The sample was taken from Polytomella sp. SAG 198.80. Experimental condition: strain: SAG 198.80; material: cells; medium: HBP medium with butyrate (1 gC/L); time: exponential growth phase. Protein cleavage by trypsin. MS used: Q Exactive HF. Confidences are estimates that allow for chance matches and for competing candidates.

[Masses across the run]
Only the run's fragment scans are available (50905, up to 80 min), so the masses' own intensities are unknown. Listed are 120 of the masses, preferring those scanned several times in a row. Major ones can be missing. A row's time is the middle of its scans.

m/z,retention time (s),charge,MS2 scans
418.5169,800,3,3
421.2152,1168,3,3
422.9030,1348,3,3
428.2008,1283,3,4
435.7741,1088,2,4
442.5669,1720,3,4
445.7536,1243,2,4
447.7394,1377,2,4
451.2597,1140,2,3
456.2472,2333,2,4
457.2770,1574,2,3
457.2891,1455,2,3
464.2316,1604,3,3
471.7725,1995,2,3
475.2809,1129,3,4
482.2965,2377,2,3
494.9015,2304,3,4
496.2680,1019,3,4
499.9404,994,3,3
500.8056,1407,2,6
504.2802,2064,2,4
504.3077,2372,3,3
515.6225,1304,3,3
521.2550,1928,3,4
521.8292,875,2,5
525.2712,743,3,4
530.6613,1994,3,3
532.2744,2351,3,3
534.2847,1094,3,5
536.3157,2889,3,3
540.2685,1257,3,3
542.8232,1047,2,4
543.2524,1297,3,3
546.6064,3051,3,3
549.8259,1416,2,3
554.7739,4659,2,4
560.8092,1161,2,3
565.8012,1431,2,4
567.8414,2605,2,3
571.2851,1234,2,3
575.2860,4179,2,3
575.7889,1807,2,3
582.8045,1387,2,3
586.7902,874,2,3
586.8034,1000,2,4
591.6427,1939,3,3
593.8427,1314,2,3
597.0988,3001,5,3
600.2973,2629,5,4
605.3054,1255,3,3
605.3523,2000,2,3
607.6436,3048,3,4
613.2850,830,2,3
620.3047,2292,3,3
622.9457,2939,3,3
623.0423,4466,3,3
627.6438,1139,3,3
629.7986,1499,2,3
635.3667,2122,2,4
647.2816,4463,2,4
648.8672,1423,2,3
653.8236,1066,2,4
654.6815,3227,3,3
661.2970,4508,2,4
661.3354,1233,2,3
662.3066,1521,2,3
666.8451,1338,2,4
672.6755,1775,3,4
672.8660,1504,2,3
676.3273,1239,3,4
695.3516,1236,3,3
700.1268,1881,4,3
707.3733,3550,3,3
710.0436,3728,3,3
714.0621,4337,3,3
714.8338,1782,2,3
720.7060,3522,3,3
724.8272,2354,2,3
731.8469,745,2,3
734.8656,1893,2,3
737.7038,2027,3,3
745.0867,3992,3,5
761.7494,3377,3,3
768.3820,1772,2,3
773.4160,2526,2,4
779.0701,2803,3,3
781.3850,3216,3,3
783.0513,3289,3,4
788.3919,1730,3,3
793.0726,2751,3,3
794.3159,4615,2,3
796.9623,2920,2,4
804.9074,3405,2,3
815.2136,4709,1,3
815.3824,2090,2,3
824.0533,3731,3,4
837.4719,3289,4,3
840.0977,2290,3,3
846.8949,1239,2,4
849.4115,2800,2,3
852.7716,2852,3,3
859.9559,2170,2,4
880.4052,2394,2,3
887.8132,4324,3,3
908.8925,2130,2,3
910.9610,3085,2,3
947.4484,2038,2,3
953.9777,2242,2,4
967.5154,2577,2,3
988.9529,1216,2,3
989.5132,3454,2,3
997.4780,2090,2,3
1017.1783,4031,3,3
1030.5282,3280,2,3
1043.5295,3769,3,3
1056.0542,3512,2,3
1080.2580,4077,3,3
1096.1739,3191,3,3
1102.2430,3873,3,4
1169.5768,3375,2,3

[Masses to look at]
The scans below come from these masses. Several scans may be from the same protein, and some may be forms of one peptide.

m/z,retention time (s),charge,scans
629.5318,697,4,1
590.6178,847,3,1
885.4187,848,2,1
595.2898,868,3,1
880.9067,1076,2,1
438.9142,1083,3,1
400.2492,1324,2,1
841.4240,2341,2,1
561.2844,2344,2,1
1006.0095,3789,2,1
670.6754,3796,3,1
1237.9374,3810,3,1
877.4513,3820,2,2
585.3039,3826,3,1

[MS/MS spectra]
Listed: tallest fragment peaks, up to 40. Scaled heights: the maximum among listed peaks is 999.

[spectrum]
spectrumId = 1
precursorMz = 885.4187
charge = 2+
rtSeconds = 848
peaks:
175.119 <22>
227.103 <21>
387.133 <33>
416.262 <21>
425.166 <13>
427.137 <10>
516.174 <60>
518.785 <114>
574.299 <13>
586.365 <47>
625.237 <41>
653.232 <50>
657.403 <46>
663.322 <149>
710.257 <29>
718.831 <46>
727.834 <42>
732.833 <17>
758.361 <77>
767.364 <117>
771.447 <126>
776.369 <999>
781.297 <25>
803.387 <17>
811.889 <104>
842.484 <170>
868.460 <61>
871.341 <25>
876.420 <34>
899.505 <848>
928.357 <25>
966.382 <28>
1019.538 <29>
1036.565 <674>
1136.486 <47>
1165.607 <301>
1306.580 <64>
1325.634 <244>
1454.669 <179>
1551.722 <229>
Ion assignments: 175.119 [y1] | 416.262 [y4] | 586.365 [y6] | 657.403 [y7] | 771.447 [y8] | 842.484 [y9] | 899.505 [y10] | 1036.565 [y11] | 518.785 [y11(2+)] | 1165.607 [y12] | 1325.634 [y13] | 663.322 [y13(2+)] | 1454.669 [y14] | 1551.722 [y15] | 776.369 [y15(2+)] | 811.889 [y16(2+)] | 871.341 [b7] | 928.357 [b8] | 1019.538 [y11-17] | 574.299 [y12-18(2+)] | 718.831 [y14-18(2+)] | 767.364 [y15-18(2+)] | 876.420 [prec-18(2+)] | 227.103 [int(PE)] | 387.133 [int(PEC(cam))] | 427.137 [int(C(cam)EH)] | 516.174 [int(PEC(cam)E)] | 653.232 [int(PEC(cam)EH)] | 710.257 [int(PEC(cam)EHG)]
Proposed peptide: FAPEC(cam)EHGANAGLAVAR
Probability: 0.99
From: Cytochrome c peroxidase, mitochondrial (PPAR00522_LOCUS15961, A0A7S0V7B4, Polytomella parva)

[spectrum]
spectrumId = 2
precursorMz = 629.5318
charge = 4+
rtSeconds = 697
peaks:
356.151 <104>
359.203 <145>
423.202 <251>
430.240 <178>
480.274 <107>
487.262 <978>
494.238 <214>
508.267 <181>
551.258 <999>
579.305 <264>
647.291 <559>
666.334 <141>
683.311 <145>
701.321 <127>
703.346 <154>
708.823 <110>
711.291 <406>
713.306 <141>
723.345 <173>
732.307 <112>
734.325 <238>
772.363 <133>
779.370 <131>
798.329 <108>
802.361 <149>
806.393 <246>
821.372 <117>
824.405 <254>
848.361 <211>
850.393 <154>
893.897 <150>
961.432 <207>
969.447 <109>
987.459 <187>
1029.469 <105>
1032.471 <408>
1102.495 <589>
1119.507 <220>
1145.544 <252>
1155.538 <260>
Ion assignments: 423.202 [y3] | 494.238 [y4] | 551.258 [y5] | 711.291 [y6] | 356.151 [y6(2+)] | 798.329 [y7] | 508.267 [b4] | 579.305 [b5] | 666.334 [b6] | 723.345 [b7] | 824.405 [b8] | 987.459 [b9] | 1102.495 [b10] | 359.203 [y3-64] | 430.240 [y4-64] | 487.262 [y5-64] | 647.291 [y6-64] | 734.325 [y7-64] | 806.393 [b8-18] | 969.447 [b9-18] | 850.393 [b17-18(2+)] | 893.897 [b18-18(2+)] | 480.274 [a4]
Proposed peptide: LAWHASGTYDKNTGTGGSC(cam)GATM(ox)R
Probability: 0.99
From: Cytochrome c peroxidase, mitochondrial (PPAR00522_LOCUS15961, A0A7S0V7B4, Polytomella parva)

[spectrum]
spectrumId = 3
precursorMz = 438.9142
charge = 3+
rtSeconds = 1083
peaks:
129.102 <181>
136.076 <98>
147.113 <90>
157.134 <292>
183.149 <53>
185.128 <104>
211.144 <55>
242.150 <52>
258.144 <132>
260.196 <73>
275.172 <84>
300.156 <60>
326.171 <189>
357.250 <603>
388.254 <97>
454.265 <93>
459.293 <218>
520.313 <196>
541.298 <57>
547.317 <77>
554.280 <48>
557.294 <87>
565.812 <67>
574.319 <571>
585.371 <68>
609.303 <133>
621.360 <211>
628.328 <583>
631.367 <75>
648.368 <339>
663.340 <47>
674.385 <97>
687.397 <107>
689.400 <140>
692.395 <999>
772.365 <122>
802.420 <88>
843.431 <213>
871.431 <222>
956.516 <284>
Ion assignments: 147.113 [y1] | 275.172 [y2] | 388.254 [y3] | 459.293 [y4] | 574.319 [y5] | 687.397 [y6] | 802.420 [y7] | 628.328 [b6] | 129.102 [y1-18] | 258.144 [y2-17] | 557.294 [y5-17] | 300.156 [int(IDA)] | 326.171 [int(PLD)] | 454.265 [int(KPLD)] | 554.280 [int(PLDID)]
Proposed peptide: SSKPLDIDALQK
Probability: 0.99
From: Cytochrome c peroxidase, mitochondrial (PPAR00522_LOCUS15961, A0A7S0V7B4, Polytomella parva)

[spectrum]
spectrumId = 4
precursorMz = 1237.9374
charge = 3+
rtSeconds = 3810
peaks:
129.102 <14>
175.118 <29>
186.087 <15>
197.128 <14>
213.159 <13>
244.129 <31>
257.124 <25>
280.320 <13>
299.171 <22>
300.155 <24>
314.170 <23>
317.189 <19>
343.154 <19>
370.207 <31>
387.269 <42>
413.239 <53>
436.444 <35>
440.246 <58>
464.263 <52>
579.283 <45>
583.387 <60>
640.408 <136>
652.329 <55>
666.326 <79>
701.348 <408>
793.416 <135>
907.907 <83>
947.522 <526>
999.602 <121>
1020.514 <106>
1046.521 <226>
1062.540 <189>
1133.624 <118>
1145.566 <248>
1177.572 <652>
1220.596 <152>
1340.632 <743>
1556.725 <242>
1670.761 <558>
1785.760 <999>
Ion assignments: 175.118 [y1] | 387.269 [y3] | 583.387 [y5] | 640.408 [y6] | 947.522 [y9] | 1062.540 [y10] | 1177.572 [y11] | 1340.632 [y12] | 1556.725 [y14] | 1670.761 [y15] | 1785.760 [y16] | 244.129 [b2] | 440.246 [b4] | 1046.521 [b9] | 1145.566 [b10] | 701.348 [b13(2+)] | 793.416 [b15(2+)] | 186.087 [int(AN)] | 197.128 [int(PV)] | 213.159 [int(VL)] | 257.124 [int(ANA)] | 299.171 [int(NAI)] | 300.155 [int(EAV)] | 314.170 [int(IAE)] | 370.207 [int(ANAI)] | 413.239 [int(IAEV)]
Proposed peptide: KDPVKDYEAVANAIAEVLDNSEYDDGSYGPVLVR
Probability: 0.99
From: Cytochrome c peroxidase, mitochondrial (PPAR00522_LOCUS15961, A0A7S0V7B4, Polytomella parva)

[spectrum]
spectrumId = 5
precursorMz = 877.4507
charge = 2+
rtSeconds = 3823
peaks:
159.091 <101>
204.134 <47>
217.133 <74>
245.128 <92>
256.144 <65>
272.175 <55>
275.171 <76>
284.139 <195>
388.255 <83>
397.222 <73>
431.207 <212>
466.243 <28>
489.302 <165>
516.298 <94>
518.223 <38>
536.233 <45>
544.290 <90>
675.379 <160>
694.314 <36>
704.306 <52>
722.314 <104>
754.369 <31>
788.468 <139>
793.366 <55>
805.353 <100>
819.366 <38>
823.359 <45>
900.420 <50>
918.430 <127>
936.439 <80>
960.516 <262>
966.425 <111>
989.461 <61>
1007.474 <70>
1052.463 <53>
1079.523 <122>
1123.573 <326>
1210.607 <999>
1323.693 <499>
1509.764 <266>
Ion assignments: 204.134 [y2] | 275.171 [y3] | 388.255 [y4] | 489.302 [y5] | 675.379 [y6] | 788.468 [y7] | 960.516 [y9] | 1123.573 [y10] | 1210.607 [y11] | 1323.693 [y12] | 1509.764 [y13] | 245.128 [b2] | 431.207 [b3] | 544.290 [b4] | 966.425 [b8] | 1079.523 [b9] | 217.133 [a2] | 516.298 [a4] | 256.144 [int(PW-28)] | 284.139 [int(PW)] | 397.222 [int(PWI)] | 159.091 [imm(W)]
Proposed peptide: FPWISYGDLWTLAGK
Probability: 0.99
From: Cytochrome c peroxidase, mitochondrial (PPAR00522_LOCUS15961, A0A7S0V7B4, Polytomella parva)

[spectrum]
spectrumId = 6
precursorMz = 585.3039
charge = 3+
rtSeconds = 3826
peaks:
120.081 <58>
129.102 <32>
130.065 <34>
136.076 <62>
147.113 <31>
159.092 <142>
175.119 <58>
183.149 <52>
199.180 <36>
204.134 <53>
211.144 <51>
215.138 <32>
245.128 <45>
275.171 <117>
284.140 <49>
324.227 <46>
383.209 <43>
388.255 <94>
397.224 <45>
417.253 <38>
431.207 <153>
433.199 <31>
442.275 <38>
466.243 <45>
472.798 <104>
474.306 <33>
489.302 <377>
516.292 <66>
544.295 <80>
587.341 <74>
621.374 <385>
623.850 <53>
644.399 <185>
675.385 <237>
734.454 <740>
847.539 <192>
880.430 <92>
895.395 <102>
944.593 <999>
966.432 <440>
Same neutral mass as scan 5, at another charge and at about the same time. Shared peaks include that scan's b3, b4, b8, y2, y3, y4, y5 and y6.
Ion assignments: 147.113 [y1] | 204.134 [y2] | 275.171 [y3] | 388.255 [y4] | 489.302 [y5] | 675.385 [y6] | 245.128 [b2] | 431.207 [b3] | 544.295 [b4] | 966.432 [b8] | 129.102 [y1-18] | 397.224 [int(PWI)] | 120.081 [imm(F)] | 136.076 [imm(Y)] | 159.092 [imm(W)]
Proposed peptide: FPWISYGDLWTLAGK
Probability: 0.99
From: Cytochrome c peroxidase, mitochondrial (PPAR00522_LOCUS15961, A0A7S0V7B4, Polytomella parva)

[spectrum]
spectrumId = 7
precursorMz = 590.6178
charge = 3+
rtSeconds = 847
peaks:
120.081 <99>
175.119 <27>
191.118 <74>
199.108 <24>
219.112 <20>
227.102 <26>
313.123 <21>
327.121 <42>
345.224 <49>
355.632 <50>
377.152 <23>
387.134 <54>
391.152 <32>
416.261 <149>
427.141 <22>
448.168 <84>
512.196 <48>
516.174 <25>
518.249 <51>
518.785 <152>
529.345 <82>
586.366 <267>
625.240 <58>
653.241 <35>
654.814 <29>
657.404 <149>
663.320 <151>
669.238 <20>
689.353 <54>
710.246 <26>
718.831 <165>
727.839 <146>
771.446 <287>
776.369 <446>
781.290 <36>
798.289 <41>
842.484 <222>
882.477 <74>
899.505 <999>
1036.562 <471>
The same neutral mass as scan 1, at another charge and at about the same time. The peaks in common include that scan's y7, y8, y9, y10, y11, y11(2+), y13(2+) and y15(2+).
Ion assignments: 175.119 [y1] | 345.224 [y3] | 416.261 [y4] | 529.345 [y5] | 586.366 [y6] | 657.404 [y7] | 771.446 [y8] | 842.484 [y9] | 899.505 [y10] | 1036.562 [y11] | 518.785 [y11(2+)] | 663.320 [y13(2+)] | 727.839 [y14(2+)] | 776.369 [y15(2+)] | 219.112 [b2] | 882.477 [y10-17] | 654.814 [y13-17(2+)] | 718.831 [y14-18(2+)] | 191.118 [a2] | 199.108 [int(PE-28)] | 227.102 [int(PE)] | 387.134 [int(PEC(cam))] | 427.141 [int(C(cam)EH)] | 516.174 [int(PEC(cam)E)] | 120.081 [imm(F)]
Proposed peptide: FAPEC(cam)EHGANAGLAVAR
Probability: 0.99
From: Cytochrome c peroxidase, mitochondrial (PPAR00522_LOCUS15961, A0A7S0V7B4, Polytomella parva)

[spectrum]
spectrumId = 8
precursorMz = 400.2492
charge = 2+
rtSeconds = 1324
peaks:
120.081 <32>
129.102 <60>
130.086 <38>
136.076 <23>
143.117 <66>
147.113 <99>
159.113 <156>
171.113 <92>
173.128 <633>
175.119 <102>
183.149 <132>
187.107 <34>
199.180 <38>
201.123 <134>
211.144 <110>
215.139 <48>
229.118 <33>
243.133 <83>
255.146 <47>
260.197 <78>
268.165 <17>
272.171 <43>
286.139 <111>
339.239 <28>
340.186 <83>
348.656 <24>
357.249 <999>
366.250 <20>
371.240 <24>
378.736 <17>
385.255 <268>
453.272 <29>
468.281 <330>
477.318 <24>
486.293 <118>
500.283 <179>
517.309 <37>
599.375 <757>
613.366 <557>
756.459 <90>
Ion assignments: 147.113 [y1] | 260.197 [y2] | 357.249 [y3] | 486.293 [y4] | 599.375 [y5] | 201.123 [b2] | 129.102 [y1-18] | 130.086 [y1-17] | 339.239 [y3-18] | 468.281 [y4-18] | 173.128 [a2] | 183.149 [int(PI-28)] | 211.144 [int(PI)] | 215.139 [int(LE-28)] | 243.133 [int(LE)] | 340.186 [int(LEP)] | 453.272 [int(LLEP)]
Proposed peptide: SLLEPIK
Probability: 0.95
From: Cytochrome c peroxidase, mitochondrial (PPAR00522_LOCUS15961, A0A7S0V7B4, Polytomella parva)

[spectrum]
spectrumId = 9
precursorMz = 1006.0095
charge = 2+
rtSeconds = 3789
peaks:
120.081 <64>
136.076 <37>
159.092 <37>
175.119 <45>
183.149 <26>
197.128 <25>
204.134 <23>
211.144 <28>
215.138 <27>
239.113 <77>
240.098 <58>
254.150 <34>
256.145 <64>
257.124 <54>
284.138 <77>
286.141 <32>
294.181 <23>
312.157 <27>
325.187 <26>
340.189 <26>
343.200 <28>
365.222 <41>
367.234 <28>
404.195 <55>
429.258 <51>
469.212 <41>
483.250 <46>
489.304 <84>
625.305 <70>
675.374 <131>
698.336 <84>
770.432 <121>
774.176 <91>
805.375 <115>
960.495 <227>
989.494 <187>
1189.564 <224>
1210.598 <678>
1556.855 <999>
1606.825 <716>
Ion assignments: 204.134 [y2] | 489.304 [y5] | 675.374 [y6] | 1210.598 [y11] | 1606.825 [y14] | 257.124 [b2] | 404.195 [b3] | 239.113 [b2-18] | 240.098 [b2-17] | 197.128 [int(TL-18)] | 215.138 [int(TL)] | 256.145 [int(PW-28)] | 284.138 [int(PW)] | 286.141 [int(GDL)] | 343.200 [int(TLAG)] | 120.081 [imm(F)] | 136.076 [imm(Y)] | 159.092 [imm(W)]
Proposed peptide: QQFPWISYGDLWTLAGK selected as M+1
Probability: 0.90
From: Cytochrome c peroxidase, mitochondrial (PPAR00522_LOCUS15961, A0A7S0V7B4, Polytomella parva)

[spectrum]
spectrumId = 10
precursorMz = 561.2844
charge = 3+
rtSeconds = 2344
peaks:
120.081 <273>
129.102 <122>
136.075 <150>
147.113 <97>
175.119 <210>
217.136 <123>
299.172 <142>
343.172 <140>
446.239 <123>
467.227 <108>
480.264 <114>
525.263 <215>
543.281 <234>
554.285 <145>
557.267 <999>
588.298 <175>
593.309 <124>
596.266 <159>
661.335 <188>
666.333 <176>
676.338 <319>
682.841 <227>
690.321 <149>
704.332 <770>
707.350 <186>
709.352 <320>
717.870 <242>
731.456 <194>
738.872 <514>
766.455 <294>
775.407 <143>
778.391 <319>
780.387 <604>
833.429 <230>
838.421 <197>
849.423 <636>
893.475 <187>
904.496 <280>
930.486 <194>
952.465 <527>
Ion assignments: 175.119 [y1] | 467.227 [y3] | 596.266 [y4] | 709.352 [y5] | 780.387 [y6] | 893.475 [y7] | 136.075 [imm(Y)]
Proposed peptide: YALSPEQIAIEYER
Probability: 0.90
From: Cytochrome c peroxidase, mitochondrial (PPAR00522_LOCUS15961, A0A7S0V7B4, Polytomella parva)

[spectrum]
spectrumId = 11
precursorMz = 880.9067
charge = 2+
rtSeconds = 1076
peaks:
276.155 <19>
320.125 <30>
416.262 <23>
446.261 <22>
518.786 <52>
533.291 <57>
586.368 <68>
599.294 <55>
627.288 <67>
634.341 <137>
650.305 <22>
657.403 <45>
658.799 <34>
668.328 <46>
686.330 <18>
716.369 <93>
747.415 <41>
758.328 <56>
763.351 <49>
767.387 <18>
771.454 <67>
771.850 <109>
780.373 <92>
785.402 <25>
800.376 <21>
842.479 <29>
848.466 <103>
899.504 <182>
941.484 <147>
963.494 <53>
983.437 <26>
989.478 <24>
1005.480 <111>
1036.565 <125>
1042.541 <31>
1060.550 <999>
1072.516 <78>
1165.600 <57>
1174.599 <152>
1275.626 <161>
Relative to scan 1, the neutral mass is about 9.02 Da lighter. Shared peaks include scan 1's y6, y7, y8, y9, y10, y11, y11(2+) and y12. Shifted by that mass, divided by the ion's charge: scan 1's y13(2+) to 658.799, y15(2+) to 771.850.
Ion assignments: 416.262 [y4] | 586.368 [y6] | 657.403 [y7] | 771.454 [y8] | 842.479 [y9] | 899.504 [y10] | 1036.565 [y11] | 518.786 [y11(2+)] | 1165.600 [y12] | 658.799 [y13(2+)] | 771.850 [y15(2+)] | 758.328 [b15(2+)] | 763.351 [y15-17(2+)]
Proposed peptide: FAPEC(triox)EHGANAGLAVAR
Probability: 0.90
From: Cytochrome c peroxidase, mitochondrial (PPAR00522_LOCUS15961, A0A7S0V7B4, Polytomella parva)

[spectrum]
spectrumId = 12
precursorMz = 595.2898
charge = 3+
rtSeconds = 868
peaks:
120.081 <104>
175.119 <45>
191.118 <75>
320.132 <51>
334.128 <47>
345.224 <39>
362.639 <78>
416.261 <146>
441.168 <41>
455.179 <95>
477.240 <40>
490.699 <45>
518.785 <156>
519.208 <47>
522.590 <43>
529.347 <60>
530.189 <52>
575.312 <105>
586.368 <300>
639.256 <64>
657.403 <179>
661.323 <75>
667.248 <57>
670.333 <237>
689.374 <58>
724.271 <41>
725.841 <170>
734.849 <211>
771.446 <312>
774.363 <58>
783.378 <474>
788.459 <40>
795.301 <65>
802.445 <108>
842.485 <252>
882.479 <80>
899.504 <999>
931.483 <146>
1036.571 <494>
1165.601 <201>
Against scan 7, this peptide measures about 14.02 Da heavier. Shared peaks include that scan's y5, y6, y7, y8, y9, y10, y11 and y11(2+). Shifted by that mass, divided by the ion's charge: scan 7's y13(2+) to 670.333, y14(2+) to 734.849, y15(2+) to 783.378.
Ion assignments: 175.119 [y1] | 345.224 [y3] | 416.261 [y4] | 529.347 [y5] | 586.368 [y6] | 657.403 [y7] | 771.446 [y8] | 842.485 [y9] | 899.504 [y10] | 1036.571 [y11] | 518.785 [y11(2+)] | 1165.601 [y12] | 670.333 [y13(2+)] | 734.849 [y14(2+)] | 783.378 [y15(2+)] | 522.590 [y15(3+)] | 882.479 [y10-17] | 661.323 [y13-18(2+)] | 725.841 [y14-18(2+)] | 191.118 [a2] | 530.189 [int(PEC(pam)E)] | 667.248 [int(PEC(pam)EH)] | 724.271 [int(PEC(pam)EHG)] | 120.081 [imm(F)]
Proposed peptide: FAPEC(pam)EHGANAGLAVAR
Probability: 0.90
From: Cytochrome c peroxidase, mitochondrial (PPAR00522_LOCUS15961, A0A7S0V7B4, Polytomella parva)

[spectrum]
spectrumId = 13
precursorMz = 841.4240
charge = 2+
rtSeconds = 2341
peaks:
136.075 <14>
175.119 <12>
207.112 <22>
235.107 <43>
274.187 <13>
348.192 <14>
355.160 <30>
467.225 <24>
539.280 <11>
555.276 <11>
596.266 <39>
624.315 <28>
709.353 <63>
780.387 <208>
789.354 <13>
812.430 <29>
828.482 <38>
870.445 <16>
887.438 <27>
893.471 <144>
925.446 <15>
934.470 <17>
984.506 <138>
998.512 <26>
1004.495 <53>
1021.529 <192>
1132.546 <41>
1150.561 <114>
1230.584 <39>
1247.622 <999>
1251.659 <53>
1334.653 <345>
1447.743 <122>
The same neutral mass as scan 10, at another charge and at about the same time. Recurring here: scan 10's y1, y3, y4, y5, y6 and y7.
Ion assignments: 175.119 [y1] | 467.225 [y3] | 596.266 [y4] | 709.353 [y5] | 780.387 [y6] | 893.471 [y7] | 1021.529 [y8] | 1150.561 [y9] | 1247.622 [y10] | 624.315 [y10(2+)] | 1334.653 [y11] | 1447.743 [y12] | 235.107 [b2] | 348.192 [b3] | 1004.495 [y8-17] | 207.112 [a2] | 355.160 [int(PEQ)] | 539.280 [int(PEQIA)] | 136.075 [imm(Y)]
Proposed peptide: YALSPEQIAIEYER
Probability: 0.99
From: Cytochrome c peroxidase, mitochondrial (PPAR00522_LOCUS15961, A0A7S0V7B4, Polytomella parva)

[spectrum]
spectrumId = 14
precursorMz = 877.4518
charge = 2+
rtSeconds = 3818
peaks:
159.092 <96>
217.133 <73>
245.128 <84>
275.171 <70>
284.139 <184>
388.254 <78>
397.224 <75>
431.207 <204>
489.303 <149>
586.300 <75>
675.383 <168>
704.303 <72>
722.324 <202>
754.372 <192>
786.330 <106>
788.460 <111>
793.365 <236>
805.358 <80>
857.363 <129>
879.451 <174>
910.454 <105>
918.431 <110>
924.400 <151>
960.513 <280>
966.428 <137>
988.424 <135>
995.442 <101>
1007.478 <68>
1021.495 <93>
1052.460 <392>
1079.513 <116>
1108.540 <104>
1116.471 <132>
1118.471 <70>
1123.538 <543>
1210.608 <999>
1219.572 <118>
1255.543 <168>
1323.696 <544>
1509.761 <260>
The same neutral mass as scan 6, at another charge and at about the same time. Recurring here: that scan's b2, b3, b8, y3, y4, y5 and y6.
Ion assignments: 275.171 [y3] | 388.254 [y4] | 489.303 [y5] | 675.383 [y6] | 788.460 [y7] | 960.513 [y9] | 1210.608 [y11] | 1323.696 [y12] | 1509.761 [y13] | 245.128 [b2] | 431.207 [b3] | 966.428 [b8] | 1079.513 [b9] | 217.133 [a2] | 284.139 [int(PW)] | 397.224 [int(PWI)] | 159.092 [imm(W)]
Proposed peptide: FPWISYGDLWTLAGK
Probability: 0.99
From: Cytochrome c peroxidase, mitochondrial (PPAR00522_LOCUS15961, A0A7S0V7B4, Polytomella parva)

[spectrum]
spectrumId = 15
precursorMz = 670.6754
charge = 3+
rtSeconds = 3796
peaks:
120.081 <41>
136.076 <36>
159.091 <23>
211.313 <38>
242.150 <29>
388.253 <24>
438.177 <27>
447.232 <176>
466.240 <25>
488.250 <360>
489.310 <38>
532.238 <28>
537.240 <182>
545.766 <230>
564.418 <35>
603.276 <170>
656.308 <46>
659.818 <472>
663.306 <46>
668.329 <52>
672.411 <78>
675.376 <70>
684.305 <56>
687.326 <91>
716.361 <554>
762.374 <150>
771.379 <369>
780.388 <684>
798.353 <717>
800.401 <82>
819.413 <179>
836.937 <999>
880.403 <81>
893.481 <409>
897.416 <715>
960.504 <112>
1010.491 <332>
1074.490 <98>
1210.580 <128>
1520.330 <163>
Against scan 6, this peptide measures about 256.11 Da heavier. Recurring here: that scan's y4, y5 and y6. Moved by the same mass: that scan's b3 to 687.326 (b5 here), b4 to 800.401 (b6 here).
Ion assignments: 388.253 [y4] | 489.310 [y5] | 675.376 [y6] | 960.504 [y9] | 1210.580 [y11] | 687.326 [b5] | 800.401 [b6] | 120.081 [imm(F)] | 136.076 [imm(Y)] | 159.091 [imm(W)]
Proposed peptide: QQFPWISYGDLWTLAGK
Probability: 0.90
From: Cytochrome c peroxidase, mitochondrial (PPAR00522_LOCUS15961, A0A7S0V7B4, Polytomella parva)

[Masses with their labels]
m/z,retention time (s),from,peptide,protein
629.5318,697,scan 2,LAWHASGTYDKNTGTGGSC(cam)GATM(ox)R,"Cytochrome c peroxidase, mitochondrial (A0A7S0V7B4)"
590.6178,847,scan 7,FAPEC(cam)EHGANAGLAVAR,"Cytochrome c peroxidase, mitochondrial (A0A7S0V7B4)"
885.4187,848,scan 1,FAPEC(cam)EHGANAGLAVAR,"Cytochrome c peroxidase, mitochondrial (A0A7S0V7B4)"
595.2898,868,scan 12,FAPEC(pam)EHGANAGLAVAR,"Cytochrome c peroxidase, mitochondrial (A0A7S0V7B4)"
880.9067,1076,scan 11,FAPEC(triox)EHGANAGLAVAR,"Cytochrome c peroxidase, mitochondrial (A0A7S0V7B4)"
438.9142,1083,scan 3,SSKPLDIDALQK,"Cytochrome c peroxidase, mitochondrial (A0A7S0V7B4)"
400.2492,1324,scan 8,SLLEPIK,"Cytochrome c peroxidase, mitochondrial (A0A7S0V7B4)"
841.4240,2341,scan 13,YALSPEQIAIEYER,"Cytochrome c peroxidase, mitochondrial (A0A7S0V7B4)"
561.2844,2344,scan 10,YALSPEQIAIEYER,"Cytochrome c peroxidase, mitochondrial (A0A7S0V7B4)"
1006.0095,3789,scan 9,QQFPWISYGDLWTLAGK selected as M+1,"Cytochrome c peroxidase, mitochondrial (A0A7S0V7B4)"
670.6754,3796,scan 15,QQFPWISYGDLWTLAGK,"Cytochrome c peroxidase, mitochondrial (A0A7S0V7B4)"
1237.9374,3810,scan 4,KDPVKDYEAVANAIAEVLDNSEYDDGSYGPVLVR,"Cytochrome c peroxidase, mitochondrial (A0A7S0V7B4)"
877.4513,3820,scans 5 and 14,FPWISYGDLWTLAGK,"Cytochrome c peroxidase, mitochondrial (A0A7S0V7B4)"
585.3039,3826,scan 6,FPWISYGDLWTLAGK,"Cytochrome c peroxidase, mitochondrial (A0A7S0V7B4)"

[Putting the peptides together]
- Scans 1, 2, 3, 4, 5, 6, 7, 8, 9, 10, 11, 12, 13, 14 and 15: 8 peptides of Cytochrome c peroxidase, mitochondrial (PPAR00522_LOCUS15961, A0A7S0V7B4, Polytomella parva). These scans cover residues 48-61 and 90-200 of its 371 residues.